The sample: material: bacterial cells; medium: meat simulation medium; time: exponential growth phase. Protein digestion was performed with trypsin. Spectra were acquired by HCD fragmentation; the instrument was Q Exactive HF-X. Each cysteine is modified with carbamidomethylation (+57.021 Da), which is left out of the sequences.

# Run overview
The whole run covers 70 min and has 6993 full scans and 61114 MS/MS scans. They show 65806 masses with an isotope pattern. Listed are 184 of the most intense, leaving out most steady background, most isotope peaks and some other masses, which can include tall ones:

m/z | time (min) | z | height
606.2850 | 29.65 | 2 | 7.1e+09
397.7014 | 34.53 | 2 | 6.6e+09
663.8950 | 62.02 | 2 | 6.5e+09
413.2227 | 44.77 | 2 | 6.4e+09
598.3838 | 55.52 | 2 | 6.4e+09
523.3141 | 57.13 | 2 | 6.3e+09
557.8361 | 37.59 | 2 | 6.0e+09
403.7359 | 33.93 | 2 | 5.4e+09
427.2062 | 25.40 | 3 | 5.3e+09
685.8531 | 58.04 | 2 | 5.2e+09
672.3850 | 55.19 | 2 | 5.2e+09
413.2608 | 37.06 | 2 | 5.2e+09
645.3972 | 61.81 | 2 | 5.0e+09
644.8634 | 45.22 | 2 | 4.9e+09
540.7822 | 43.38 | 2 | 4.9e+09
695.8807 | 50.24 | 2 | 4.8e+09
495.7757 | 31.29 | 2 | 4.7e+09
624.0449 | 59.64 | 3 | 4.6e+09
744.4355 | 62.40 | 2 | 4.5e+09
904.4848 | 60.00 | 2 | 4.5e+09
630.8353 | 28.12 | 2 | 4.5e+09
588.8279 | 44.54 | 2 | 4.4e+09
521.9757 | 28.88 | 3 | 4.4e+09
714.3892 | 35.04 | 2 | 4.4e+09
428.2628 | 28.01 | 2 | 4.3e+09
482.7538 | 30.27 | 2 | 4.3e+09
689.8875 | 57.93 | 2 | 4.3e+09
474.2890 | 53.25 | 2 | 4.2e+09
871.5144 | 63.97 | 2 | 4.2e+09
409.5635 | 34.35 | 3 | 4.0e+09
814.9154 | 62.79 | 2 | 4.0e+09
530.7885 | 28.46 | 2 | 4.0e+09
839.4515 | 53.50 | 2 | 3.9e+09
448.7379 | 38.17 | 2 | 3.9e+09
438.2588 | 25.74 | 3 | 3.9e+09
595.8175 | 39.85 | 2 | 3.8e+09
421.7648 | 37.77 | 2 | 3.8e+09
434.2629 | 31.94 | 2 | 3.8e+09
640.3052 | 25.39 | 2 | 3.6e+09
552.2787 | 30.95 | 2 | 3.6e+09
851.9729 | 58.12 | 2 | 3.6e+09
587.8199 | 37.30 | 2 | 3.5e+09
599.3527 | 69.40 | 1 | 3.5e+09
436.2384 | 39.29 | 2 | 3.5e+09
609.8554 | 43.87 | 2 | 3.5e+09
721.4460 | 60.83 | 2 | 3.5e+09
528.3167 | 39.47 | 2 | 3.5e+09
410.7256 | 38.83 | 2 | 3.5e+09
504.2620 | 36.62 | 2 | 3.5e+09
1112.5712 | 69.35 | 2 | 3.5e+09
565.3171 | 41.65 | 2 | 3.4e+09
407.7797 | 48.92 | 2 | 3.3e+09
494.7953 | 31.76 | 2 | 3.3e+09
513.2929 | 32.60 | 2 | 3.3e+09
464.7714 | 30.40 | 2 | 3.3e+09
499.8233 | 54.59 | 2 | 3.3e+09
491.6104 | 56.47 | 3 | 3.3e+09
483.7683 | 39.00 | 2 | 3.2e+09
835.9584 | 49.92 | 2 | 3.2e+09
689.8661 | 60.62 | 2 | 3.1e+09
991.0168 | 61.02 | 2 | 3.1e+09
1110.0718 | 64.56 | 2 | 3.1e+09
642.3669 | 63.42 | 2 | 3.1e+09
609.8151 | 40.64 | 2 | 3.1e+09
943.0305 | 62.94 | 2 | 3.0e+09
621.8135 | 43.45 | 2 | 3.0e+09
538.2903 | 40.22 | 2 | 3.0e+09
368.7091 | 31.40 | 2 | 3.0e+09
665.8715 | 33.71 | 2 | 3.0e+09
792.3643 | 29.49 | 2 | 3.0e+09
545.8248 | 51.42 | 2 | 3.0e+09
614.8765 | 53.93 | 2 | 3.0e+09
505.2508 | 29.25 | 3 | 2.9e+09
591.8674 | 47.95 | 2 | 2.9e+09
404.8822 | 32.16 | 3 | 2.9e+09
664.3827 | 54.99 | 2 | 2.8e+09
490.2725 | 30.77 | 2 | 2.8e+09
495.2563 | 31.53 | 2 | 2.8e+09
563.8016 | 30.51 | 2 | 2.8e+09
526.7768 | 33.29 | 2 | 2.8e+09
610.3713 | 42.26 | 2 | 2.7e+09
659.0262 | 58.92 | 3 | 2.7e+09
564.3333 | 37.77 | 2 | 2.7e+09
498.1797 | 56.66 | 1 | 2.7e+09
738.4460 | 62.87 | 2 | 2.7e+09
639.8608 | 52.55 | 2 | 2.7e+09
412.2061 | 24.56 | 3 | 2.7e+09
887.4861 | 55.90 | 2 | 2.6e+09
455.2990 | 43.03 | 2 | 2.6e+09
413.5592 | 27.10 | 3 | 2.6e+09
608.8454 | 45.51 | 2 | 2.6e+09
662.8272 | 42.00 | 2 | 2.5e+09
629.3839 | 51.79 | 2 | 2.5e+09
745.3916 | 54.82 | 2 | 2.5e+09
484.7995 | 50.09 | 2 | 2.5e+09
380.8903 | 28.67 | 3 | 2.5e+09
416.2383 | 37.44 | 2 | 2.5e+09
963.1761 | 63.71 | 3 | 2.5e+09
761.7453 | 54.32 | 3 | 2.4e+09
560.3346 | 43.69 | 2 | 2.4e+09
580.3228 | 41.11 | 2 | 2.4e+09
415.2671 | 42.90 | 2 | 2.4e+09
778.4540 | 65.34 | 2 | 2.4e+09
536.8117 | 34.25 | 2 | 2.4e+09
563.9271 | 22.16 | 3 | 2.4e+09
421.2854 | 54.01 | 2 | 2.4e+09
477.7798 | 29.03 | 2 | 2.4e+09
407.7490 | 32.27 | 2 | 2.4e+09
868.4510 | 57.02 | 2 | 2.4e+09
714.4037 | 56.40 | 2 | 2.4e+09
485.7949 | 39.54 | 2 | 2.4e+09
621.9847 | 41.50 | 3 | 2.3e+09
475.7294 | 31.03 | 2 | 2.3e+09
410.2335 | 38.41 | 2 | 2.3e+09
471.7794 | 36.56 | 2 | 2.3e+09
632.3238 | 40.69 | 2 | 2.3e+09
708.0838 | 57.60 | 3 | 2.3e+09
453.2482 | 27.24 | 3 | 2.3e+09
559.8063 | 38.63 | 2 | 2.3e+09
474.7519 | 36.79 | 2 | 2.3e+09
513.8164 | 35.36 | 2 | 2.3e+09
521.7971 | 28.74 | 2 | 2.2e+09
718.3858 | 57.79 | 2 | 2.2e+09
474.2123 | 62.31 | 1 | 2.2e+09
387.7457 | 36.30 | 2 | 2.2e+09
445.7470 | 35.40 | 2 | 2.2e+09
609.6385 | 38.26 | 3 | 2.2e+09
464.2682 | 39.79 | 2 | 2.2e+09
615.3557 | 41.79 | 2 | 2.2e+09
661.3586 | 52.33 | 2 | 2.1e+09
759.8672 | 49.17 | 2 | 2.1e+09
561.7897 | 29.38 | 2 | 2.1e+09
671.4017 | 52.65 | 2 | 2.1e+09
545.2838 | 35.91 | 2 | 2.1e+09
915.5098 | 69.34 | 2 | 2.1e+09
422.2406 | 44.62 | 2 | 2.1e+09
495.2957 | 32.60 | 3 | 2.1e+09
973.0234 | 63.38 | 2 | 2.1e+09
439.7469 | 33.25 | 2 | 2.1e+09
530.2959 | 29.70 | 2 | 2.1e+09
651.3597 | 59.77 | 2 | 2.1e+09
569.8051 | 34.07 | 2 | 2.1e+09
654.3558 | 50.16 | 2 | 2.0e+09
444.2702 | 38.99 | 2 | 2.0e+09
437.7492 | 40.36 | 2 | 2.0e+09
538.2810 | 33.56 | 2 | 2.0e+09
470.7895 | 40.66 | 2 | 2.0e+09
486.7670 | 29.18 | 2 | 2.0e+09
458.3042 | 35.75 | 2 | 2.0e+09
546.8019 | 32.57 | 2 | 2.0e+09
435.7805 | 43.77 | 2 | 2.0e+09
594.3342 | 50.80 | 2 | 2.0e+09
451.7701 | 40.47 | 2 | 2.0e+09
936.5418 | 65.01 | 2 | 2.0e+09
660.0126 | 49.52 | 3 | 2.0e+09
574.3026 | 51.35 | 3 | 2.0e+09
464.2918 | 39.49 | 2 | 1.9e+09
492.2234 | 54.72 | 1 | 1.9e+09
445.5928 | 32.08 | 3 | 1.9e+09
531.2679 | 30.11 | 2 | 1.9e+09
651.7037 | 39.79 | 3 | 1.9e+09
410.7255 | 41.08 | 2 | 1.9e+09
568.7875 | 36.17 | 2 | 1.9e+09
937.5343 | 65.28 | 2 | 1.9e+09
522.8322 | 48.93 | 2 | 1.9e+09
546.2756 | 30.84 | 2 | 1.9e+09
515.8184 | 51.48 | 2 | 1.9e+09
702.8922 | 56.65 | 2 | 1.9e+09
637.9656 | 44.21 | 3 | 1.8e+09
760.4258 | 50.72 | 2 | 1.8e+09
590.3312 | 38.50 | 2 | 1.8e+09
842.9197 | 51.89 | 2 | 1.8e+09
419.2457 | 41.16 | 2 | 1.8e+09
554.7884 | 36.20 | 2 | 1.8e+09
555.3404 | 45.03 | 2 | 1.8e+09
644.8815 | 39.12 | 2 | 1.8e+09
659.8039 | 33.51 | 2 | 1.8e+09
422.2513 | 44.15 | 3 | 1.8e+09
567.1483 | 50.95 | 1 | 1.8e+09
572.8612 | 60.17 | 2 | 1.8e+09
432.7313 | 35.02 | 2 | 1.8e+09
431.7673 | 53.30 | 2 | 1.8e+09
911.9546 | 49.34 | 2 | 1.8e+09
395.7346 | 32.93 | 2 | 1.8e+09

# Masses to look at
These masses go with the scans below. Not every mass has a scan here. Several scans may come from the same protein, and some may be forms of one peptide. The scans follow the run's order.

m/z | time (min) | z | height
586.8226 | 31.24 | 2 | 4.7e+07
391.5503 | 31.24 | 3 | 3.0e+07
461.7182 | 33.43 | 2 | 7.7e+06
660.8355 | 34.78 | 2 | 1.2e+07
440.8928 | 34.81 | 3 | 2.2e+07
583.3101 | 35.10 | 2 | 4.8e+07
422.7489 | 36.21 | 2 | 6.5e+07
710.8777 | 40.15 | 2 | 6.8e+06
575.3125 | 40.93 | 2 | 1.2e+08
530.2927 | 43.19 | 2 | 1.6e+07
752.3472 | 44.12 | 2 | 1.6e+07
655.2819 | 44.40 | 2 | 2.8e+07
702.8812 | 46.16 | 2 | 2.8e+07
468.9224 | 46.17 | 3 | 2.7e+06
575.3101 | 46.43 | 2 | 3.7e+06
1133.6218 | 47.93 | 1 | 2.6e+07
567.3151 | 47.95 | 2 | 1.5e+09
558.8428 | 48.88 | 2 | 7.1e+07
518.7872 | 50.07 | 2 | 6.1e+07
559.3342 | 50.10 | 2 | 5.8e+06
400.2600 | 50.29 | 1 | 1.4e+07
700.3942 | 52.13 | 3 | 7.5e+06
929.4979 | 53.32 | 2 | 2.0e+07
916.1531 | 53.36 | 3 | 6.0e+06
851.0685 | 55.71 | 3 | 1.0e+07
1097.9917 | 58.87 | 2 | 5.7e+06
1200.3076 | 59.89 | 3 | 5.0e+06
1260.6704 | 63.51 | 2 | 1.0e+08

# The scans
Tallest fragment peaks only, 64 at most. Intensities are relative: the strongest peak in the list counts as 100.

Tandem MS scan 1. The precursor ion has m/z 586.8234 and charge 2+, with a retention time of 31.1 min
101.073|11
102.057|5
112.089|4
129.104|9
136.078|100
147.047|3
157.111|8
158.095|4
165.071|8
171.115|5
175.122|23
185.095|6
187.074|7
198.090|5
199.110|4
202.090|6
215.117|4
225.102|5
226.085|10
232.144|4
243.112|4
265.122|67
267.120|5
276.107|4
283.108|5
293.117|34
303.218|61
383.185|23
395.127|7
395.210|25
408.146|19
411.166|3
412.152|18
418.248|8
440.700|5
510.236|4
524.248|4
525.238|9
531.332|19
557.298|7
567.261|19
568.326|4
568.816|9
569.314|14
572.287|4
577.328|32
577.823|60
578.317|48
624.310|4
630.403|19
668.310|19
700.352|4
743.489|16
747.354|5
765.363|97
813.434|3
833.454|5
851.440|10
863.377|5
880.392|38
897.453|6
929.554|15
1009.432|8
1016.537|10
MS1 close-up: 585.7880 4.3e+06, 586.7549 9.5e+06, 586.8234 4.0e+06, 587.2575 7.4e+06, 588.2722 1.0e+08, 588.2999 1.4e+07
Proposed peptide: RPVSEMIQGR - strong, 90%
Protein: Glycosyltransferase family 2 protein (CKN69_00245, A0A2R7ZXP6)
Assignments:
- Imm-Q, 101.073
- Imm-E, 102.057
- Imm-R-NH3, 112.089
- y_1-H2O, 157.111
- y_1-NH3, 158.095
- y_1, 175.122
- y_2-NH3, 215.117
- y_2, 232.144
- b_5, 569.314
- precursor-H2O²⁺, 577.823
- precursor-NH3²⁺, 578.317
- b_6, 700.352
- b_7, 813.434
- y_9, 1016.537
Likely also present: YEDPTGDYGR [z=2] - b_2 293.117, y_3 395.210, b_3 408.146, y_4 510.236, y_5 567.261, y_6 668.310, y_7 765.363, y_8 880.392, y_9 1009.432

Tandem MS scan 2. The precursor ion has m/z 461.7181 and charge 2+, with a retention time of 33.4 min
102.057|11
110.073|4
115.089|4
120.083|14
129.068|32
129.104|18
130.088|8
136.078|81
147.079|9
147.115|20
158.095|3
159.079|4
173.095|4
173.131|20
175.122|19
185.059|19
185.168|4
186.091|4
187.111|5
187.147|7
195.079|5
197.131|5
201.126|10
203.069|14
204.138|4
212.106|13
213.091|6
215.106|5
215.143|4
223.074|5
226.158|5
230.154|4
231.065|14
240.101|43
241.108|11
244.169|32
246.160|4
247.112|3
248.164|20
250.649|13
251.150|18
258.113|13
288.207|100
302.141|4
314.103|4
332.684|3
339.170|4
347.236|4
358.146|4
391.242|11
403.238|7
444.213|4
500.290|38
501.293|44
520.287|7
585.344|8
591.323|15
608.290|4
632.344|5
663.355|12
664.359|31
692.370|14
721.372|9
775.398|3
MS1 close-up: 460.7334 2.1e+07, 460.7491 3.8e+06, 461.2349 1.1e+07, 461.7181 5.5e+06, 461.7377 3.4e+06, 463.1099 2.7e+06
Proposed peptide: DDTAEFPK - very strong, 99%
Protein: Glycosyltransferase family 2 protein (CKN69_00245, A0A2R7ZXP6)
Assignments:
- Imm-E, 102.057
- Imm-F, 120.083
- y_1-H2O, 129.104
- y_1-NH3, 130.088
- y_1, 147.115
- a_2, 203.069
- y_2-H2O, 226.158
- b_2, 231.065
- y_2, 244.169
- b_3-H2O, 314.103
- y_3, 391.242
- y_4, 520.287
- y_5, 591.323
- y_6, 692.370

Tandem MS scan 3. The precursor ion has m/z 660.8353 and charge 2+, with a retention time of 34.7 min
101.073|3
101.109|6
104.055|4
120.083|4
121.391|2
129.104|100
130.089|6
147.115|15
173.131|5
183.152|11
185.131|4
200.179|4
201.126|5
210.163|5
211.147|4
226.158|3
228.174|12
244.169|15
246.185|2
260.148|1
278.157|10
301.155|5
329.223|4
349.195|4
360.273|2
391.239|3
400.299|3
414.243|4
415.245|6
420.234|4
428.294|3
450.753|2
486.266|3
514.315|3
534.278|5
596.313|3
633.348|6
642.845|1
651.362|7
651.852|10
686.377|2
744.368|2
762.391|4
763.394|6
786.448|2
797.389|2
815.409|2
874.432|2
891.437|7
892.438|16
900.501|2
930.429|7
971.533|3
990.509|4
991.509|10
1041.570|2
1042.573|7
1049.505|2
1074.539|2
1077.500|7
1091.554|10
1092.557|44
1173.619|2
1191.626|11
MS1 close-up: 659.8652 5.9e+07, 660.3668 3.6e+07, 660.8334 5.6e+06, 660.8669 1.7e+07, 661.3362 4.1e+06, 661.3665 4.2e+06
Relative to scan 2, the neutral mass is about 398.23 Da heavier. Shared peaks include that scan's y_1, y_2 and y_3.
Proposed peptide: ELRDDTAEFPK - strong, 90%
Protein: Glycosyltransferase family 2 protein (CKN69_00245, A0A2R7ZXP6)
Assignments:
- Imm-K, 101.109
- Imm-F, 120.083
- y_1-H2O, 129.104
- y_1-NH3, 130.089
- y_1, 147.115
- y_2-H2O, 226.158
- y_2, 244.169
- y_3, 391.239
- y_10²⁺, 596.313
- b_8, 930.429
- a_9, 1049.505
- b_9, 1077.500
- y_10, 1191.626
Likely also present: KVTVEEVNAAMK [z=2] - b_2 228.174, y_2 278.157, b_3 329.223, y_3 349.195, y_4 420.234, b_4 428.294, y_5 534.278, y_6 633.348, b_6 686.377, y_7 762.391, y_8 891.437, y_9 990.509, b_10 1041.570, y_10 1091.554

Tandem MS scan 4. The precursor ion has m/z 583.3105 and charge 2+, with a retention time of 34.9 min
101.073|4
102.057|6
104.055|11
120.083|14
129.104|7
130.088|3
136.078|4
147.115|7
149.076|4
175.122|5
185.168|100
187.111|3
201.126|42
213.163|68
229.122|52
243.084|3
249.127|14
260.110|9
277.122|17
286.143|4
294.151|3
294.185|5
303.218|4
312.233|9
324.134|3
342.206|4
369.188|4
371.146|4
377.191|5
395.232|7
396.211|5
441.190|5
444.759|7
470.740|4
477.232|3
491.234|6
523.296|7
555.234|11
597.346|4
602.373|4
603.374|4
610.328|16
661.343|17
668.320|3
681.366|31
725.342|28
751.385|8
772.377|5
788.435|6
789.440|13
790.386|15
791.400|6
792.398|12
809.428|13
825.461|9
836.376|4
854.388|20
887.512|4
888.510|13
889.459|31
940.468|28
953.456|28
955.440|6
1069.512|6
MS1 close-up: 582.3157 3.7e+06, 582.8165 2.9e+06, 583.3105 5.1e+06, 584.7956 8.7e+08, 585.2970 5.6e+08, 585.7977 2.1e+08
Proposed peptide: VIVEGINM(ox)M(ox)K - very strong, 99%
Protein: Large ribosomal subunit protein uL24 (rplX, A0A2R7ZTV3)
Assignments:
- Imm-E, 102.057
- Imm-M, 104.055
- y_1-H2O, 129.104
- y_1-NH3, 130.088
- y_1, 147.115
- a_2, 185.168
- b_2, 213.163
- y_2-NH3, 277.122
- internal VEG, 286.143
- y_2, 294.151
- b_3, 312.233
- internal IVE, 342.206
- y_3-CH4SO, 377.191
- y_3, 441.190
- y_8²⁺, 477.232
- y_4-CH4SO, 491.234
- y_4, 555.234
- y_6-CH4SO, 661.343
- y_5, 668.320
- y_6, 725.342
- y_7-CH4SO, 790.386
- y_7-H2O, 836.376
- y_7, 854.388
- y_8-CH4SO, 889.459
- y_8, 953.456

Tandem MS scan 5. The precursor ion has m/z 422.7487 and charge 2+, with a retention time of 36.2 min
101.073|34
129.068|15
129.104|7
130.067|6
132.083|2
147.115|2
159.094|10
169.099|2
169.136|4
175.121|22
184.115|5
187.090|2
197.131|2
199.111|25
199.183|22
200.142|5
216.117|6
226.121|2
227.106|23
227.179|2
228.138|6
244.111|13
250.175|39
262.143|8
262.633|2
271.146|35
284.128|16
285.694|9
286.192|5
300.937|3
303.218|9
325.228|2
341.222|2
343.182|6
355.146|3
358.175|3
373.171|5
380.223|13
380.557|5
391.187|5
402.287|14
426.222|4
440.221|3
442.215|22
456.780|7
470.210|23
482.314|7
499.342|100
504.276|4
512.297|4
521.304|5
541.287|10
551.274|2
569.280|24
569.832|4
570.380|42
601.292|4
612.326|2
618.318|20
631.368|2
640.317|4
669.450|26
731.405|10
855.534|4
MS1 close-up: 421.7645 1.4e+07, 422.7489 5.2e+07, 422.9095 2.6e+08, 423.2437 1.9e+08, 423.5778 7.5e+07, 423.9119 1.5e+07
Proposed peptide: IINLEDK - strong, 90%
Protein: Glycosyltransferase family 2 protein (CKN69_00245, A0A2R7ZXP6)
Assignments:
- y_1-H2O, 129.104
- y_1, 147.115
- a_2, 199.183
- b_2, 227.179
- y_2, 262.143
- b_3, 341.222
- y_3, 391.187
- y_4, 504.276
- y_5-NH3, 601.292
- y_5, 618.318
- y_6, 731.405
Likely also present: GAPEGWVAPVKR [z=3] - b_2 129.068, y_1 175.121, b_3 226.121, y_2 303.218, y_3 402.287, y_4 499.342, y_5 570.380, y_6 669.450, y_7 855.534

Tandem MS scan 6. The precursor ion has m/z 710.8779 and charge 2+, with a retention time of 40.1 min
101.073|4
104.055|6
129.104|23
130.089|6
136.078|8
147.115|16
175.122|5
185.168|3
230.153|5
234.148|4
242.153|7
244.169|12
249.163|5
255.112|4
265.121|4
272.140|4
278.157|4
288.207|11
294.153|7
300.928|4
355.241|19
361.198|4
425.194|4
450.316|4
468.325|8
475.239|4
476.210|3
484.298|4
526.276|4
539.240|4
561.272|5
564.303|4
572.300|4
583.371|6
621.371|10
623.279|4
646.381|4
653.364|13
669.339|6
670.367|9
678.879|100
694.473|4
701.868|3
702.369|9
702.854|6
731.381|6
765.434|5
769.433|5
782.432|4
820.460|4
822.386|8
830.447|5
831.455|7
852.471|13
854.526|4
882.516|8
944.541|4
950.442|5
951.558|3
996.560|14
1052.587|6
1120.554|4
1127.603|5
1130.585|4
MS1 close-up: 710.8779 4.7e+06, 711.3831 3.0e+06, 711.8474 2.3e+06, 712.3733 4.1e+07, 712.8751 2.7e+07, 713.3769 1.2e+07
Proposed peptide: DRVIVEGINMM(ox)K - strong, 95%
Protein: Large ribosomal subunit protein uL24 (rplX, A0A2R7ZTV3)
Assignments:
- Imm-M, 104.055
- y_1-H2O, 129.104
- y_1-NH3, 130.089
- y_1, 147.115
- y_2-CH4SO, 230.153
- b_2-NH3, 255.112
- b_2, 272.140
- y_2, 294.153
- y_3-CH4SO, 361.198
- y_3, 425.194
- y_4-CH4SO, 475.239
- b_4, 484.298
- y_4, 539.240
- b_10²⁺, 564.303
- b_5, 583.371
- y_11²⁺, 653.364
- precursor-CH4SO²⁺, 678.879
- precursor-H2O²⁺, 701.868
- precursor-NH3²⁺, 702.369
- b_7, 769.433
- a_8, 854.526
- b_8, 882.516
- b_9, 996.560
- b_10, 1127.603

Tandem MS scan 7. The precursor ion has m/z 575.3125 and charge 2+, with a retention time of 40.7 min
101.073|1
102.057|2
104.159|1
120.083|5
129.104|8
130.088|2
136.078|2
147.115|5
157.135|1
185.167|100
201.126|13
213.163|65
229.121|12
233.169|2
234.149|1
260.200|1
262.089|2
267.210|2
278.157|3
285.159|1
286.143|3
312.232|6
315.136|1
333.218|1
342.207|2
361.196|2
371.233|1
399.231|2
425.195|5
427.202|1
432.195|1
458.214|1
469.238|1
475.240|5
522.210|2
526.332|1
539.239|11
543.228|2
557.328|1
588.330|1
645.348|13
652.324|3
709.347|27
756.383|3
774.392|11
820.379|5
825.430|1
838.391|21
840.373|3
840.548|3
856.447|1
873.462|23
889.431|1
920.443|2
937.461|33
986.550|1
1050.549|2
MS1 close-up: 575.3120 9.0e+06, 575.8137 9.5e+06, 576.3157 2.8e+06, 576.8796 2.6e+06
Relative to scan 4, the neutral mass is about 16.00 Da lighter. Shared peaks include scan 4's b_2, b_3 and y_1. Moved by the same mass: that scan's y_2 to 278.157, y_3 to 425.195, y_4 to 539.239, y_5 to 652.324, y_6 to 709.347.
Proposed peptide: VIVEGINM(ox)MK - strong, 90%; alternatively VIVEGINMM(ox)K - very weak, 10%
The doubt is over which residue is modified.
Protein: Large ribosomal subunit protein uL24 (rplX, A0A2R7ZTV3)
Assignments (first sequence):
- Imm-E, 102.057
- y_1-H2O, 129.104
- y_1-NH3, 130.088
- y_1, 147.115
- a_2, 185.167
- internal VE-CO, 201.126
- b_2, 213.163
- internal VE, 229.121
- internal NM(ox), 262.089
- y_2, 278.157
- internal GIN, 285.159
- internal VEG, 286.143
- b_3, 312.232
- internal IVE, 342.207
- y_3-CH4SO, 361.196
- internal IVEG, 399.231
- y_3, 425.195
- internal GINM(ox), 432.195
- y_8²⁺, 469.238
- y_4-CH4SO, 475.240
- y_4-NH3, 522.210
- y_4, 539.239
- y_5-CH4SO, 588.330
- y_6-CH4SO, 645.348
- y_5, 652.324
- y_6, 709.347
- y_7-CH4SO, 774.392
- y_7-H2O, 820.379
- y_7, 838.391
- y_8-CH4SO, 873.462
- y_8-NH3, 920.443
- y_8, 937.461
- y_9-CH4SO, 986.550
- y_9, 1050.549

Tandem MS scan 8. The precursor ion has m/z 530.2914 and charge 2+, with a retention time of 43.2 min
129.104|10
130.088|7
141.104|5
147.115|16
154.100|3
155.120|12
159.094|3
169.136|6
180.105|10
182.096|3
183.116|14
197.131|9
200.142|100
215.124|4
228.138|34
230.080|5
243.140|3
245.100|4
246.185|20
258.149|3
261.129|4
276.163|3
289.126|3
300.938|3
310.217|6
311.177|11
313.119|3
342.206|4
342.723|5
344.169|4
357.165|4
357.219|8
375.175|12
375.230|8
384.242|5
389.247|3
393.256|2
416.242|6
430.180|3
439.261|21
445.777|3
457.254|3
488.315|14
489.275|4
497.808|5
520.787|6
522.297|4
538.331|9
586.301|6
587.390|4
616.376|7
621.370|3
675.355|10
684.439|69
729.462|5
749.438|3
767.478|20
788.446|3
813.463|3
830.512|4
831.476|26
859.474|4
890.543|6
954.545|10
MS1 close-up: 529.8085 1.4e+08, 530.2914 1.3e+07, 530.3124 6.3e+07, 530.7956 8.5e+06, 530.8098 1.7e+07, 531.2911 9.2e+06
Proposed peptide: DNTINLIEK - strong, 90%
Protein: Glycosyltransferase family 2 protein (CKN69_00245, A0A2R7ZXP6)
Assignments:
- y_1-H2O, 129.104
- y_1-NH3, 130.088
- y_1, 147.115
- b_2, 230.080
- y_2-H2O, 258.149
- y_2, 276.163
- b_3-H2O, 313.119
- y_3, 389.247
- y_5, 616.376
- y_6, 729.462
- y_7, 830.512
Likely also present: QAALWDQVK [z=2] - y_2 246.185, y_4 489.275, y_5 675.355, y_6 788.446, y_7 859.474

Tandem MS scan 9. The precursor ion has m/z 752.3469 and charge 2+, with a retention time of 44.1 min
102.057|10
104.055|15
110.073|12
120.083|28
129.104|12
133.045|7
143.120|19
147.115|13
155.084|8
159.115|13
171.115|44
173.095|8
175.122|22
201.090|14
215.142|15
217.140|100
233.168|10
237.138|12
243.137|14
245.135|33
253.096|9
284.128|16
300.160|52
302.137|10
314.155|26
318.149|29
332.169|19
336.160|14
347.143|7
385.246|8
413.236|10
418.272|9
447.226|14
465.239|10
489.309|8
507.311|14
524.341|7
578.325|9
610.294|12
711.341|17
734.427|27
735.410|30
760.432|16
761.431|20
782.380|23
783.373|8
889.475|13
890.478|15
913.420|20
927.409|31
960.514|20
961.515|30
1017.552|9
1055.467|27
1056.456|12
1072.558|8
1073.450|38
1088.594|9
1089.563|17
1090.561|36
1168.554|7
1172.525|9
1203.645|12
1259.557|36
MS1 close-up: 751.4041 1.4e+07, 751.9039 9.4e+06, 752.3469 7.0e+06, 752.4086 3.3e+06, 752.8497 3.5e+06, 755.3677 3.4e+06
Proposed peptide: MISVCMATYNGEK - very strong, 99%
Protein: Glycosyltransferase family 2 protein (CKN69_00245, A0A2R7ZXP6)
Assignments:
- Imm-E, 102.057
- Imm-M, 104.055
- y_1-H2O, 129.104
- Imm-C(cam), 133.045
- y_1, 147.115
- a_2, 217.140
- b_2, 245.135
- b_3-H2O, 314.155
- internal ATY-H2O, 318.149
- b_3, 332.169
- internal ATY, 336.160
- internal SVC, 347.143
- y_4, 447.226
- y_5, 610.294
- y_6, 711.341
- y_7, 782.380
- y_8, 913.420
- y_9, 1073.450
- y_10, 1172.525
- y_11, 1259.557
Likely also present: VAEIEAEGDVATGIK [z=2] - b_2 171.115, b_3 300.160, y_4 418.272, y_5 489.309, y_8 760.432, y_9 889.475, y_10 960.514, y_11 1089.563

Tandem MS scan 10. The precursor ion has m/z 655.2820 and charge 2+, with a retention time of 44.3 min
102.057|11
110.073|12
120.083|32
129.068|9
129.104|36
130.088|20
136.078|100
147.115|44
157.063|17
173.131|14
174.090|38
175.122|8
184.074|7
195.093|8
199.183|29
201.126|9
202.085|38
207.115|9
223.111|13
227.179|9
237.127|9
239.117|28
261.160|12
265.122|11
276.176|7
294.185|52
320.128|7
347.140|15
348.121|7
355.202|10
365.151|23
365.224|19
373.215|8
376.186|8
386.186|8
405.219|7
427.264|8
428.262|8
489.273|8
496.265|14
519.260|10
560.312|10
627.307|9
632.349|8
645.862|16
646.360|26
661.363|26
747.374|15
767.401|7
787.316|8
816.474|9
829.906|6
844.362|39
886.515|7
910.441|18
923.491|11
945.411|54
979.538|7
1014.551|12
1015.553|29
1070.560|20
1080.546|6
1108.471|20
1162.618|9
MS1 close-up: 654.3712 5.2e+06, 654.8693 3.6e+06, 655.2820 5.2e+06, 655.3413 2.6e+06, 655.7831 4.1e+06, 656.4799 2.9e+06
Proposed peptide: NSYTGCMMAFK - very strong, 99%
Protein: Glycosyltransferase family 2 protein (CKN69_00245, A0A2R7ZXP6)
Assignments:
- Imm-F, 120.083
- y_1-H2O, 129.104
- y_1-NH3, 130.088
- Imm-Y, 136.078
- y_1, 147.115
- a_2, 174.090
- b_2-H2O, 184.074
- b_2, 202.085
- internal YT-CO, 237.127
- internal YT, 265.122
- y_2-H2O, 276.176
- y_2, 294.185
- b_3-H2O, 347.140
- b_3-NH3, 348.121
- b_3, 365.151
- y_3, 365.224
- y_4, 496.265
- y_5, 627.307
- y_7, 844.362
- y_8, 945.411
- y_9, 1108.471
Likely also present: ETGLYDLASEGR [z=2] - y_1 175.122, y_5 519.260, y_6 632.349, y_7 747.374, y_8 910.441, y_10 1080.546

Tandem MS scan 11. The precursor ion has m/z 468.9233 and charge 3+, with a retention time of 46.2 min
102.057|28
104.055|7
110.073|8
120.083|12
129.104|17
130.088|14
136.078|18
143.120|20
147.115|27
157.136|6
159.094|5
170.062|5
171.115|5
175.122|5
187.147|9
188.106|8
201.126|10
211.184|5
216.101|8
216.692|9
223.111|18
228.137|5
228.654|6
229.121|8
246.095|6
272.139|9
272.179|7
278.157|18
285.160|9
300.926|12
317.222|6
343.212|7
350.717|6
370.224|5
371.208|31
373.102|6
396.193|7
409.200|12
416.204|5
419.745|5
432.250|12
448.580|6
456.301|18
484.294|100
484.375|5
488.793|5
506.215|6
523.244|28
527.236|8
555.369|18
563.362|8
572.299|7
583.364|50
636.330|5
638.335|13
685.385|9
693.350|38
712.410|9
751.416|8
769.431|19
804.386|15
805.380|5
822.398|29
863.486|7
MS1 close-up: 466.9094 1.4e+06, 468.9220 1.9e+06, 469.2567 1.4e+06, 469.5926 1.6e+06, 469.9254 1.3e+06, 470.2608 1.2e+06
Compared with scan 6, the neutral mass is about 15.99 Da lighter. Recurring here: scan 6's b_2, b_4, b_5, b_7 and y_1. Moved by the same mass: scan 6's y_2 to 278.157, y_3 to 409.200, y_4 to 523.244.
Proposed peptide: DRVIVEGINMMK - very strong, 99%
Protein: Large ribosomal subunit protein uL24 (rplX, A0A2R7ZTV3)
Assignments:
- Imm-E, 102.057
- Imm-M, 104.055
- y_1-H2O, 129.104
- y_1-NH3, 130.088
- internal GI-CO, 143.120
- y_1, 147.115
- internal GI, 171.115
- internal VE-CO, 201.126
- internal IN, 228.137
- internal VE, 229.121
- internal NM, 246.095
- b_2, 272.139
- y_2, 278.157
- internal GIN, 285.160
- a_3, 343.212
- b_3, 371.208
- y_3, 409.200
- internal GINM, 416.204
- a_4, 456.301
- b_4, 484.294
- y_4-NH3, 506.215
- y_4, 523.244
- a_5, 555.369
- b_5, 583.364
- y_5, 636.330
- y_6, 693.350
- b_6, 712.410
- b_7-H2O, 751.416
- b_7, 769.431
- y_7-H2O, 804.386
- y_7, 822.398

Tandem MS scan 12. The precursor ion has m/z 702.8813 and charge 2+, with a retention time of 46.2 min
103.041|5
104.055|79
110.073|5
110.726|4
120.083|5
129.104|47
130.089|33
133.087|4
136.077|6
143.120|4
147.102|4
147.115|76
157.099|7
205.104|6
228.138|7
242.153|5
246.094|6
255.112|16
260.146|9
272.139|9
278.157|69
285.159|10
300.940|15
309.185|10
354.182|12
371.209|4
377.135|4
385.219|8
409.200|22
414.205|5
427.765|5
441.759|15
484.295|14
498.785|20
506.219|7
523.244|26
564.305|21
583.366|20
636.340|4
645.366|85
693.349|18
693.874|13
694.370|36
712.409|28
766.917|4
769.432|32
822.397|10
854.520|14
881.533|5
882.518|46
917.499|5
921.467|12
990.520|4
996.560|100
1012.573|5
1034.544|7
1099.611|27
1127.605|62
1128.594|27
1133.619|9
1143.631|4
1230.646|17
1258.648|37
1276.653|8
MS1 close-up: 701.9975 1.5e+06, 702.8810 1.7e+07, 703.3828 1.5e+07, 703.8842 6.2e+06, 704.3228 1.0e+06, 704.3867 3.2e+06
Same neutral mass as scan 11, at another charge and at about the same time. The peaks in common include that scan's b_6, b_7, y_1, y_2, y_3, y_4, y_6 and y_7.
Proposed peptide: DRVIVEGINMMK - very strong, 99%
Protein: Large ribosomal subunit protein uL24 (rplX, A0A2R7ZTV3)
Assignments:
- Imm-M, 104.055
- y_1-H2O, 129.104
- y_1-NH3, 130.089
- y_1, 147.115
- internal IN, 228.138
- internal NM, 246.094
- b_2-NH3, 255.112
- y_2-H2O, 260.146
- b_2, 272.139
- y_2, 278.157
- internal GIN, 285.159
- b_3-NH3, 354.182
- b_3, 371.209
- internal NMM, 377.135
- b_7²⁺, 385.219
- y_3, 409.200
- internal EGIN, 414.205
- b_8²⁺, 441.759
- b_4, 484.295
- b_9²⁺, 498.785
- y_4-NH3, 506.219
- y_4, 523.244
- b_10²⁺, 564.305
- b_5, 583.366
- y_11²⁺, 645.366
- y_6, 693.349
- precursor-H2O²⁺, 693.874
- precursor-NH3²⁺, 694.370
- b_6, 712.409
- b_7, 769.432
- y_7, 822.397
- a_8, 854.520
- b_8, 882.518
- y_8, 921.467
- b_9, 996.560
- y_9, 1034.544
- a_10, 1099.611
- b_10, 1127.605
- y_10, 1133.619
- a_11, 1230.646
- b_11, 1258.648

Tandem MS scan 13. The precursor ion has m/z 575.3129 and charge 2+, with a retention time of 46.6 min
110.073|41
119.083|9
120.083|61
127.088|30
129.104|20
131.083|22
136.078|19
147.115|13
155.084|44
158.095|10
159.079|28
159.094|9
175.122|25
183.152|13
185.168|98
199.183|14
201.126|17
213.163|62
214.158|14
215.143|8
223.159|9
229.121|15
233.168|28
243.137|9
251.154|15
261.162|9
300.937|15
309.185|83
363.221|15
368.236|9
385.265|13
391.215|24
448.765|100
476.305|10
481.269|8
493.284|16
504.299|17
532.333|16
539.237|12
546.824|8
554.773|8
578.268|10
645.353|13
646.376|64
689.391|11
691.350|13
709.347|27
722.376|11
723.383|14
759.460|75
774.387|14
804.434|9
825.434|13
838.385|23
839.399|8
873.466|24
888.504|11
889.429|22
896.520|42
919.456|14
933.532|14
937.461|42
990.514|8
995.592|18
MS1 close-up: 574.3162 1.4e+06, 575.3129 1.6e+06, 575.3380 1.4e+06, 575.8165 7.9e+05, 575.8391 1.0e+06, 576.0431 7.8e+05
Same precursor as scan 7, but 6 min later. Shared peaks include scan 7's b_2, y_1, y_4, y_6, y_7 and y_8.
Proposed peptide: VIVEGINM(ox)MK - weak, 55%; alternatively VIVEGINMM(ox)K - weak, 45%
The doubt is over which residue is modified.
Protein: Large ribosomal subunit protein uL24 (rplX, A0A2R7ZTV3)
Assignments (first sequence):
- y_1-H2O, 129.104
- y_1, 147.115
- a_2, 185.168
- b_2, 213.163
- y_4, 539.237
- y_6, 709.347
- y_7-CH4SO, 774.387
- y_7, 838.385
- y_8-CH4SO, 873.466
- y_8-H2O, 919.456
- y_8, 937.461
Likely also present: GPVHLNFPLR [z=2] - b_2 155.084, y_1 175.122, b_4 391.215, b_5 504.299, y_4 532.333, y_5 646.376, y_6 759.460, y_7 896.520, y_8 995.592

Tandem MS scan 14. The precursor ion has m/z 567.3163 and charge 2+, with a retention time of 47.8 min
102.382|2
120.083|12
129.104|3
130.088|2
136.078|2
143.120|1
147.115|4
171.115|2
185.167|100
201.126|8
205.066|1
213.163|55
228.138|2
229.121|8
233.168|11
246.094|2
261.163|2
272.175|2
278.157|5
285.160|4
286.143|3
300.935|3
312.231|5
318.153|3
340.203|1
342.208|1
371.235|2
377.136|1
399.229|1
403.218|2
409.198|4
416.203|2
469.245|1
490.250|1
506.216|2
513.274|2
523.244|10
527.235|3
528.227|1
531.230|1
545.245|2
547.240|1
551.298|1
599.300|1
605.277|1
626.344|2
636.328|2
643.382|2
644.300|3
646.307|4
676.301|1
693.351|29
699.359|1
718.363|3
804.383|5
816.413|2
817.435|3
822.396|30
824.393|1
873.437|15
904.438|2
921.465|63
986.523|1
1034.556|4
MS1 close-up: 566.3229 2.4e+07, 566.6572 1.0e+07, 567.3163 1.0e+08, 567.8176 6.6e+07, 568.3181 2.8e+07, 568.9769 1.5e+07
Relative to scan 7, this peptide measures about 15.99 Da lighter. Recurring here: scan 7's b_2, b_3, y_1 and y_2. Moved by the same mass: that scan's y_3 to 409.198, y_4 to 523.244, y_5 to 636.328, y_6 to 693.351, y_7 to 822.396.
Proposed peptide: VIVEGINMMK - very strong, 99%
Protein: Large ribosomal subunit protein uL24 (rplX, A0A2R7ZTV3)
Assignments:
- y_1-H2O, 129.104
- y_1-NH3, 130.088
- internal GI-CO, 143.120
- y_1, 147.115
- internal GI, 171.115
- a_2, 185.167
- internal VE-CO, 201.126
- b_2, 213.163
- internal IN, 228.138
- internal VE, 229.121
- internal NM, 246.094
- y_2, 278.157
- internal GIN, 285.160
- internal VEG, 286.143
- b_3, 312.231
- internal IVE, 342.208
- internal NMM, 377.136
- internal IVEG, 399.229
- y_3, 409.198
- internal GINM, 416.203
- y_4-NH3, 506.216
- y_4, 523.244
- y_5, 636.328
- y_6, 693.351
- y_7-H2O, 804.383
- y_7, 822.396
- y_8-NH3, 904.438
- y_8, 921.465
- y_9, 1034.556
Likely also present: FLGGIQDMPR [z=2] - b_2 261.163, y_2 272.175, y_3 403.218, y_5 646.307, y_7 816.413, y_8 873.437, y_9 986.523

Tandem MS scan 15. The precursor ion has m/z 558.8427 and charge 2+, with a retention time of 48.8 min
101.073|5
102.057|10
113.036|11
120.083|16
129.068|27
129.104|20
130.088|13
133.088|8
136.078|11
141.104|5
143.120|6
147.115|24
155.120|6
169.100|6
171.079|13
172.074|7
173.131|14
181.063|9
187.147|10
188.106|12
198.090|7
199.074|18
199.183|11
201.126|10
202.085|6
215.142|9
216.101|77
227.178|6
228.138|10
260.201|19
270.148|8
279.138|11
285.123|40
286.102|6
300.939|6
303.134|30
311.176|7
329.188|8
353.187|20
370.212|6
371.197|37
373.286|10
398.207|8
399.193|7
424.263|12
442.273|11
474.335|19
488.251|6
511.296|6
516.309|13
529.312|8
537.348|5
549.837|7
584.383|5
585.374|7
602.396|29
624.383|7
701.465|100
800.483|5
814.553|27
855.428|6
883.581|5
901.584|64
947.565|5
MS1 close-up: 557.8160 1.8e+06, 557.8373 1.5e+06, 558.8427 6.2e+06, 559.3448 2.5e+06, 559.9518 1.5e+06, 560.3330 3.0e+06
Proposed peptide: TNSIVQTIIK - very strong, 99%
Protein: Glycosyltransferase family 2 protein (CKN69_00245, A0A2R7ZXP6)
Assignments:
- Imm-Q, 101.073
- y_1-H2O, 129.104
- y_1-NH3, 130.088
- y_1, 147.115
- internal SI-CO, 173.131
- internal TI-CO, 187.147
- a_2, 188.106
- b_2-H2O, 198.090
- b_2-NH3, 199.074
- internal II-CO, 199.183
- internal SI, 201.126
- internal NS, 202.085
- internal TI, 215.142
- b_2, 216.101
- internal II, 227.178
- internal VQ, 228.138
- y_2, 260.201
- b_3-H2O, 285.123
- b_3, 303.134
- internal VQT-H2O, 311.176
- internal VQT, 329.188
- y_3, 373.286
- b_4-H2O, 398.207
- b_4-NH3, 399.193
- internal IVQT, 442.273
- y_4, 474.335
- precursor-H2O²⁺, 549.837
- y_5-H2O, 584.383
- y_5-NH3, 585.374
- y_5, 602.396
- y_6, 701.465
- y_7, 814.553
- y_8-H2O, 883.581
- y_8, 901.584

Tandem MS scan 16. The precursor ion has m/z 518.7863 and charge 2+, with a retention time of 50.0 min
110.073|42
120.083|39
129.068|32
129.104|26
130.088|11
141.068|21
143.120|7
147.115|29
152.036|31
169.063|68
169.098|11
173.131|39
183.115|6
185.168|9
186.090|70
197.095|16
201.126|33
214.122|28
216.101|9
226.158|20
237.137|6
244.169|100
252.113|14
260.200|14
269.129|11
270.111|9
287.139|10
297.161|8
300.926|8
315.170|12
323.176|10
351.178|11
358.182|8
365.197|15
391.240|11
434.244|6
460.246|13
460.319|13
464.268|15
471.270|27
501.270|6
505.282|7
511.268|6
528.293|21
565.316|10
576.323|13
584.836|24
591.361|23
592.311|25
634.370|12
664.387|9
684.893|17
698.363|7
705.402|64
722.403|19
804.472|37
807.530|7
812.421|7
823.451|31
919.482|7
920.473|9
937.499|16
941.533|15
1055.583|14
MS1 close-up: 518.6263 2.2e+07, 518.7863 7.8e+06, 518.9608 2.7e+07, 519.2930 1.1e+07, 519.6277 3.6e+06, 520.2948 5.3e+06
Proposed peptide: VNTMMSILK - very strong, 99%
Protein: Glycosyltransferase family 2 protein (CKN69_00245, A0A2R7ZXP6)
Assignments:
- y_1-H2O, 129.104
- y_1-NH3, 130.088
- y_1, 147.115
- b_2-NH3, 197.095
- b_2, 214.122
- y_2, 260.200
- b_3-H2O, 297.161
- b_3, 315.170
- y_8-H2O²⁺, 460.246
- y_4, 460.319
- y_5, 591.361
- y_6, 722.403
- y_7, 823.451
- y_8-H2O, 919.482
- y_8-NH3, 920.473
- y_8, 937.499
Likely also present: GQTVINHVLSNFPK [z=3] - b_2 186.090, y_2 244.169, b_3 287.139, y_3 391.240, y_4 505.282, y_6 705.402, y_7 804.472, y_8 941.533, y_9 1055.583

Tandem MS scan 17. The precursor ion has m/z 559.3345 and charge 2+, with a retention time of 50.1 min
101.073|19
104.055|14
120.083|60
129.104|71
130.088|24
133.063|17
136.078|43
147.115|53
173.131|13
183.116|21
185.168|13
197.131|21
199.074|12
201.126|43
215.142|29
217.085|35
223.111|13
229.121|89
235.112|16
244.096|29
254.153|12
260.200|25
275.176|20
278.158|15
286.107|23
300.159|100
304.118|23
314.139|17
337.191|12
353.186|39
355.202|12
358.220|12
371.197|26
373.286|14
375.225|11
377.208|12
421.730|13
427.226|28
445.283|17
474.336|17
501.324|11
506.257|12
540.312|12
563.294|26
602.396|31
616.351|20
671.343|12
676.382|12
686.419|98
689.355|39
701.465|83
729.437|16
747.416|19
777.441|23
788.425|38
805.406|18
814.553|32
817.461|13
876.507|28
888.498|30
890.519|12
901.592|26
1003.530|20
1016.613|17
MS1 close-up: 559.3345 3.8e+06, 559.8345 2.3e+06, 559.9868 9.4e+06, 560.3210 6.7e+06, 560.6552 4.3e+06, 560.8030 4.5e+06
Against scan 15, the neutral mass is about 0.98 Da heavier. Recurring here: that scan's y_1, y_2, y_3, y_4, y_5, y_6, y_7 and y_8. Shifted by that mass: scan 15's b_2 to 217.085, b_3 to 304.118.
Proposed peptide: TN(deam)SIVQTIIK - very strong, 99%
Protein: Glycosyltransferase family 2 protein (CKN69_00245, A0A2R7ZXP6)
Assignments:
- Imm-Q, 101.073
- y_1-H2O, 129.104
- y_1-NH3, 130.088
- y_1, 147.115
- b_2-H2O, 199.074
- b_2, 217.085
- y_2, 260.200
- b_3-H2O, 286.107
- b_3, 304.118
- y_3, 373.286
- y_4, 474.336
- y_5, 602.396
- y_6, 701.465
- y_7, 814.553
- y_8, 901.592
- y_9, 1016.613

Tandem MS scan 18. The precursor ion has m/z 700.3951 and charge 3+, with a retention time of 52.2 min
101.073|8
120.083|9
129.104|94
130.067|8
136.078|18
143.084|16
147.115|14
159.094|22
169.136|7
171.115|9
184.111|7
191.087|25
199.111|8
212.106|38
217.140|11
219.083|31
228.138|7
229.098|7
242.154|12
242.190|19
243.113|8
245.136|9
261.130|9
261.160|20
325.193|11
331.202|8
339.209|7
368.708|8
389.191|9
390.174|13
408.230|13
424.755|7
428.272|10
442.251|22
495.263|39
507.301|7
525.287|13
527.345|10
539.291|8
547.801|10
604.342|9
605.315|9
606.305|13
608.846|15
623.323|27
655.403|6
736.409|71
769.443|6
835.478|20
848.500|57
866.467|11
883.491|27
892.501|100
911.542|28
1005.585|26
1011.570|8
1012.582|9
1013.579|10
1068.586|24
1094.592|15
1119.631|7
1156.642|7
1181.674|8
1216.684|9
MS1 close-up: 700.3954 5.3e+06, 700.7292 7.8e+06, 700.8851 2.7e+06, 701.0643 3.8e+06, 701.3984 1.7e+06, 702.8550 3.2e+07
Proposed peptide: IKWVQNNPNLGVLQSFNK - very strong, 99%
Protein: Glycosyltransferase family 2 protein (CKN69_00245, A0A2R7ZXP6)
Assignments:
- Imm-Q, 101.073
- Imm-F, 120.083
- y_1-H2O, 129.104
- y_1, 147.115
- Imm-W, 159.094
- internal LG, 171.115
- internal NP-CO, 184.111
- internal NP, 212.106
- internal VQ, 228.138
- internal NN, 229.098
- internal LQ, 242.154
- b_2, 242.190
- internal QN, 243.113
- y_2, 261.160
- internal PNL, 325.193
- y_6²⁺, 368.708
- y_3, 408.230
- b_3, 428.272
- b_7²⁺, 442.251
- y_4, 495.263
- b_4, 527.345
- b_9²⁺, 547.801
- b_10²⁺, 604.342
- y_5-H2O, 605.315
- y_11²⁺, 608.846
- y_5, 623.323
- b_5, 655.403
- y_6, 736.409
- b_6, 769.443
- y_7, 835.478
- b_7-NH3, 866.467
- b_7, 883.491
- y_8, 892.501
- y_9, 1005.585
- b_9, 1094.592
- y_10, 1119.631
- y_11, 1216.684

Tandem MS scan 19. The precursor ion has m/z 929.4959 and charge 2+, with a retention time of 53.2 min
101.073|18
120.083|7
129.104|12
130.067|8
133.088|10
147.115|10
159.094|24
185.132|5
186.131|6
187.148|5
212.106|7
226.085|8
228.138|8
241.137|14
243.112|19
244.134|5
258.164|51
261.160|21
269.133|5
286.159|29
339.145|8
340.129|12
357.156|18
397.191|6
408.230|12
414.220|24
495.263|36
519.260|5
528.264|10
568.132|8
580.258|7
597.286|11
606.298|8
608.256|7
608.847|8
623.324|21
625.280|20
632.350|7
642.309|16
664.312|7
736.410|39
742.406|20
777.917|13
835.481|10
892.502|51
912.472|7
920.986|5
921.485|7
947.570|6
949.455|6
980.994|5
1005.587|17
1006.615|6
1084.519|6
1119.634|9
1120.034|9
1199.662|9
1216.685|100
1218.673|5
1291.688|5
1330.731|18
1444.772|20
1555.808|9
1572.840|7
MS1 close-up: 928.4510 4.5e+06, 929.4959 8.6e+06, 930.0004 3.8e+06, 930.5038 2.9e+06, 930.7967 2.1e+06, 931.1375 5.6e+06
Compared with scan 18, this peptide measures about 241.19 Da lighter. The peaks in common include scan 18's y_5, y_6, y_7, y_8, y_9, y_10, y_11 and y_11²⁺. Shifted by that mass: that scan's b_4 to 286.159 (b_2 here), b_5 to 414.220 (b_3 here), b_6 to 528.264 (b_4 here), b_7 to 642.309 (b_5 here).
Proposed peptide: WVQNNPNLGVLQSFNK - very strong, 99%
Protein: Glycosyltransferase family 2 protein (CKN69_00245, A0A2R7ZXP6)
Assignments:
- Imm-Q, 101.073
- Imm-F, 120.083
- y_1-H2O, 129.104
- y_1, 147.115
- Imm-W, 159.094
- internal NP, 212.106
- internal VQ, 228.138
- internal QN, 243.112
- y_2-NH3, 244.134
- a_2, 258.164
- y_2, 261.160
- b_2, 286.159
- internal QNN, 357.156
- b_3-NH3, 397.191
- y_3, 408.230
- b_3, 414.220
- y_4, 495.263
- b_4, 528.264
- y_5-NH3, 606.298
- y_11²⁺, 608.847
- y_5, 623.324
- b_5-NH3, 625.280
- b_5, 642.309
- y_6, 736.410
- y_14-H2O²⁺, 777.917
- y_7, 835.481
- y_8, 892.502
- precursor-NH3²⁺, 920.986
- precursor-NH3²⁺ iso1, 921.485
- y_9, 1005.587
- y_10, 1119.634
- y_11-NH3, 1199.662
- y_11, 1216.685
- y_12, 1330.731
- y_13, 1444.772
- y_14-NH3, 1555.808
- y_14, 1572.840

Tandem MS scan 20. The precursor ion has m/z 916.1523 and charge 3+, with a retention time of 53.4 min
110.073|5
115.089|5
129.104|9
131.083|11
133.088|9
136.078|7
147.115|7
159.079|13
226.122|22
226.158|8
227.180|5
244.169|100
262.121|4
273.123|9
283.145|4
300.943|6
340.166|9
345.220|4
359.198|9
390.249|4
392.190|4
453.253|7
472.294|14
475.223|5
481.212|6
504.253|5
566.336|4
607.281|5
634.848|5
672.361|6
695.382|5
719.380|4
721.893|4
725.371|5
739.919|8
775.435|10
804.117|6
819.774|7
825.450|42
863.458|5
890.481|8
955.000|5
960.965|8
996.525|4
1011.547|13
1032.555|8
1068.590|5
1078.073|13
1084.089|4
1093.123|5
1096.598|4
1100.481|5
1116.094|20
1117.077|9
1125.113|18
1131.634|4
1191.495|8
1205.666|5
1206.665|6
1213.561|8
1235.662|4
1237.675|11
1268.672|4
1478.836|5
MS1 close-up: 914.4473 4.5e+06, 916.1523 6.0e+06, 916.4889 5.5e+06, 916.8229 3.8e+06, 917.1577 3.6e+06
Proposed peptide: SANPQGGILETEAPIHVSNVM(ox)LIDPK - very strong, 99%
Protein: Large ribosomal subunit protein uL24 (rplX, A0A2R7ZTV3)
Assignments:
- Imm-H, 110.073
- y_1-H2O, 129.104
- a_2, 131.083
- y_1, 147.115
- b_2, 159.079
- internal PQ, 226.122
- y_2-H2O, 226.158
- internal IL, 227.180
- y_2, 244.169
- b_3, 273.123
- internal ANP, 283.145
- internal NPQ, 340.166
- y_3, 359.198
- internal PQGGI, 453.253
- b_5-NH3, 481.212
- internal PQGGIL, 566.336
- y_11²⁺, 634.848
- b_8, 725.371
- y_13²⁺, 739.919
- y_14²⁺, 775.435
- y_23³⁺, 825.450
- y_24³⁺, 863.458
- y_16²⁺, 890.481
- y_17²⁺, 955.000
- y_18²⁺, 1011.547
- y_9, 1032.555
- y_20²⁺, 1096.598
- y_21²⁺, 1125.113
- y_10, 1131.634
- y_23-CH4SO²⁺, 1205.666
- y_23²⁺, 1237.675
- y_13, 1478.836

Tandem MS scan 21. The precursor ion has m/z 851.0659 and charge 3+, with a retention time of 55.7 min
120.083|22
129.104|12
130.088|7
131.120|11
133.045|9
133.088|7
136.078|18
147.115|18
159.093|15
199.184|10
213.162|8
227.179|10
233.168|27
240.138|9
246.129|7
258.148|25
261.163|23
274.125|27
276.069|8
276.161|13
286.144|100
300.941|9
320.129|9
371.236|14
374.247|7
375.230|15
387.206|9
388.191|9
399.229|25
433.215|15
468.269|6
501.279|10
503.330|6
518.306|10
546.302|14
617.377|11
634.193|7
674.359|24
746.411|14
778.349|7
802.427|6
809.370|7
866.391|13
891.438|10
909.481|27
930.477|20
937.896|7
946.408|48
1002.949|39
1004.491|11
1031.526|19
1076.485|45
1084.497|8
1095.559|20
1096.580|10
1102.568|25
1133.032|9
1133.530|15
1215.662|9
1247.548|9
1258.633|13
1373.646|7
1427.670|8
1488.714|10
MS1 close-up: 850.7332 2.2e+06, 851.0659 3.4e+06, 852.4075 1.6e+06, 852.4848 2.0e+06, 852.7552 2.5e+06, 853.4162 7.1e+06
Proposed peptide: GDILFLCDQDDYWYENKVEK picked at isotope +1 - very strong, 99%
Protein: Glycosyltransferase family 2 protein (CKN69_00245, A0A2R7ZXP6)
Assignments:
- Imm-F, 120.083
- y_1-H2O, 129.104
- y_1-NH3, 130.088
- Imm-C(cam), 133.045
- Imm-Y, 136.078
- y_1, 147.115
- Imm-W, 159.093
- internal IL-CO, 199.184
- internal IL, 227.179
- internal LF-CO, 233.168
- internal LC-CO, 246.129
- a_3, 258.148
- internal LF, 261.163
- internal LC, 274.125
- internal CD, 276.069
- y_2, 276.161
- b_3, 286.144
- a_4, 371.236
- internal ILF, 374.247
- y_3, 375.230
- b_4, 399.229
- y_4, 503.330
- a_5, 518.306
- b_5, 546.302
- y_5, 617.377
- y_6, 746.411
- y_13²⁺, 866.391
- y_7, 909.481
- y_14-NH3²⁺, 937.896
- y_14²⁺, 946.408
- y_15²⁺, 1002.949
- y_16²⁺, 1076.485
- y_8, 1095.559
- y_17²⁺, 1133.032
- y_17²⁺ iso1, 1133.530
- y_9, 1258.633
- y_10, 1373.646

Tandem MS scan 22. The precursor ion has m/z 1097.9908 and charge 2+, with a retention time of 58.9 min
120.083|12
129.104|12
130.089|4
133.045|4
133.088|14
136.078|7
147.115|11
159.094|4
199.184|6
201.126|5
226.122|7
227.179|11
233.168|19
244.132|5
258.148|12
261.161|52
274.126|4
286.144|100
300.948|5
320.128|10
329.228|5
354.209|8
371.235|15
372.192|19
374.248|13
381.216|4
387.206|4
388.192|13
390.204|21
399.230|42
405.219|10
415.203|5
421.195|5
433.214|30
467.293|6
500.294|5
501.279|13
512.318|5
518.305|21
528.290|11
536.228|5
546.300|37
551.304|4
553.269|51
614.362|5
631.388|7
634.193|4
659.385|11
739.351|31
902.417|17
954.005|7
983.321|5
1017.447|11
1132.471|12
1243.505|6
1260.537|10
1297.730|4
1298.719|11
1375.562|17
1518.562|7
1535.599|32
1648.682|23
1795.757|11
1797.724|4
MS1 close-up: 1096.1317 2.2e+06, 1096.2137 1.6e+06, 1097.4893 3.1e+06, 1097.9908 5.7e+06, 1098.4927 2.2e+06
Proposed peptide: GDILFLCDQDDYWYENK picked at isotope +1 - very strong, 99%
Protein: Glycosyltransferase family 2 protein (CKN69_00245, A0A2R7ZXP6)
Assignments:
- Imm-F, 120.083
- y_1-H2O, 129.104
- y_1-NH3, 130.089
- Imm-C(cam), 133.045
- Imm-Y, 136.078
- y_1, 147.115
- Imm-W, 159.094
- internal IL-CO, 199.184
- internal IL, 227.179
- y_2-NH3, 244.132
- a_3, 258.148
- y_2, 261.161
- internal LC, 274.126
- b_3, 286.144
- a_4, 371.235
- y_3-H2O, 372.192
- internal ILF, 374.248
- b_4-H2O, 381.216
- y_3, 390.204
- b_4, 399.230
- internal FLC, 421.195
- a_5, 518.305
- b_5-H2O, 528.290
- internal FLCD, 536.228
- b_5, 546.300
- y_4, 553.269
- a_6, 631.388
- b_6, 659.385
- y_5, 739.351
- y_6, 902.417
- y_7, 1017.447
- y_8, 1132.471
- y_9-NH3, 1243.505
- y_9, 1260.537
- y_10, 1375.562
- y_11-NH3, 1518.562
- y_11, 1535.599
- y_12, 1648.682
- y_13, 1795.757

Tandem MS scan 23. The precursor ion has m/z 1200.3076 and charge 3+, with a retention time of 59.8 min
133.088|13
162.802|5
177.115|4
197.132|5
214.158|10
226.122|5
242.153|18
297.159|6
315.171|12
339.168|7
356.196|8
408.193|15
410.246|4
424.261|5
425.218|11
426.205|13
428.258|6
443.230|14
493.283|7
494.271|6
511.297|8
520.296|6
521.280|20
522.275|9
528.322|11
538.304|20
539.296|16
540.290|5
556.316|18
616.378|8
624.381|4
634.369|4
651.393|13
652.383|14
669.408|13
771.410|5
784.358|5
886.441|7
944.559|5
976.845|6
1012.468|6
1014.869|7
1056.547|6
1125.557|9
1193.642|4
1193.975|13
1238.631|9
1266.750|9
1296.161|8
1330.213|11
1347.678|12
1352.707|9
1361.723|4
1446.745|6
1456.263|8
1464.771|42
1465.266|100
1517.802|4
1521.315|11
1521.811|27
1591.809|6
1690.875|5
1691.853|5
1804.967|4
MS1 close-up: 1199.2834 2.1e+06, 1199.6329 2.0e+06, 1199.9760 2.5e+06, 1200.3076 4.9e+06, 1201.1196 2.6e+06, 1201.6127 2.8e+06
Proposed peptide: QLNSILPQLN(deam)ESDEVIIVDDSSKDNTINLIEK picked at isotope +1 - weak, 55%; alternatively QLNSILPQLNESDEVIIVDDSSKDNTINLIEK picked at isotope +2 - very weak, 30%
The extra dalton could be deamidation or an isotope peak.
Protein: Glycosyltransferase family 2 protein (CKN69_00245, A0A2R7ZXP6)
Assignments (first sequence):
- a_2, 214.158
- b_2, 242.153
- internal LNS-H2O, 297.159
- internal LNS, 315.171
- b_3-NH3, 339.168
- b_3, 356.196
- b_4-H2O, 425.218
- b_4-NH3, 426.205
- internal LNSI, 428.258
- b_4, 443.230
- y_9-H2O²⁺, 521.280
- a_5, 528.322
- b_5-H2O, 538.304
- b_5-NH3, 539.296
- b_5, 556.316
- y_5, 616.378
- b_6-H2O, 651.393
- b_6-NH3, 652.383
- b_6, 669.408
- y_8, 944.559
- precursor-H2O³⁺, 1193.975
- y_22²⁺, 1238.631
- y_23²⁺, 1296.161
- y_24²⁺, 1352.707
- y_12, 1361.723
- y_26-H2O²⁺, 1456.263
- y_26²⁺, 1465.266
- y_27²⁺, 1521.811
- y_14, 1591.809
- y_15, 1690.875

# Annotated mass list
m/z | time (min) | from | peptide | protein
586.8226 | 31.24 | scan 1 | RPVSEMIQGR | Glycosyltransferase family 2 protein (A0A2R7ZXP6)
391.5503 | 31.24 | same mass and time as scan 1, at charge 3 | RPVSEMIQGR | Glycosyltransferase family 2 protein (A0A2R7ZXP6)
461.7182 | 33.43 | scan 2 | DDTAEFPK | Glycosyltransferase family 2 protein (A0A2R7ZXP6)
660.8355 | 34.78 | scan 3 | ELRDDTAEFPK | Glycosyltransferase family 2 protein (A0A2R7ZXP6)
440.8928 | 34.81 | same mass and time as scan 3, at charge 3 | ELRDDTAEFPK | Glycosyltransferase family 2 protein (A0A2R7ZXP6)
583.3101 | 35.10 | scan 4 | VIVEGINM(ox)M(ox)K | rplX
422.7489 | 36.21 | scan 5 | IINLEDK | Glycosyltransferase family 2 protein (A0A2R7ZXP6)
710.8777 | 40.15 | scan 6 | DRVIVEGINMM(ox)K | rplX
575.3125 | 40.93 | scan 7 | VIVEGINM(ox)MK (site uncertain) | rplX
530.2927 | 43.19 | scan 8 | DNTINLIEK | Glycosyltransferase family 2 protein (A0A2R7ZXP6)
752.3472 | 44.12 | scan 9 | MISVCMATYNGEK | Glycosyltransferase family 2 protein (A0A2R7ZXP6)
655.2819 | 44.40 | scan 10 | NSYTGCMMAFK | Glycosyltransferase family 2 protein (A0A2R7ZXP6)
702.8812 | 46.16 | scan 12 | DRVIVEGINMMK | rplX
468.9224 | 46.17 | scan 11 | DRVIVEGINMMK | rplX
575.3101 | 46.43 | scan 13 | VIVEGINM(ox)MK (site uncertain) | rplX
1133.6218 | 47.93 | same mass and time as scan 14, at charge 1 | VIVEGINMMK | rplX
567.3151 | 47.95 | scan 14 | VIVEGINMMK | rplX
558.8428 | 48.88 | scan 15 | TNSIVQTIIK | Glycosyltransferase family 2 protein (A0A2R7ZXP6)
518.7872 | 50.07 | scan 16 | VNTMMSILK | Glycosyltransferase family 2 protein (A0A2R7ZXP6)
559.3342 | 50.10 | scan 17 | TN(deam)SIVQTIIK | Glycosyltransferase family 2 protein (A0A2R7ZXP6)
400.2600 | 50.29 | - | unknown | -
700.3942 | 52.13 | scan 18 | IKWVQNNPNLGVLQSFNK | Glycosyltransferase family 2 protein (A0A2R7ZXP6)
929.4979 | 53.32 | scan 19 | WVQNNPNLGVLQSFNK | Glycosyltransferase family 2 protein (A0A2R7ZXP6)
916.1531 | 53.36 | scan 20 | SANPQGGILETEAPIHVSNVM(ox)LIDPK | rplX
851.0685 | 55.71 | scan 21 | GDILFLCDQDDYWYENKVEK picked at isotope +1 | Glycosyltransferase family 2 protein (A0A2R7ZXP6)
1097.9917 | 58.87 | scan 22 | GDILFLCDQDDYWYENK picked at isotope +1 | Glycosyltransferase family 2 protein (A0A2R7ZXP6)
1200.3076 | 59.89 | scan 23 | QLNSILPQLN(deam)ESDEVIIVDDSSKDNTINLIEK picked at isotope +1 (uncertain) | Glycosyltransferase family 2 protein (A0A2R7ZXP6)
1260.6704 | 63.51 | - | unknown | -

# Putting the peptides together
- Scans 1, 2, 3, 5, 8, 9, 10, 15, 16, 17, 18, 19, 21, 22 and 23: 14 peptides of Glycosyltransferase family 2 protein (CKN69_00245, A0A2R7ZXP6). These scans cover residues 1-13, 18-49, 57-74, 81-100, 141-161, 163-173, 193-199 and 215-233 of its 243 residues.
- Scans 4, 6, 7, 11, 12, 13, 14 and 20: 3 peptides of Large ribosomal subunit protein uL24 (rplX, A0A2R7ZTV3). These scans cover residues 31-42 and 49-74 of its 103 residues.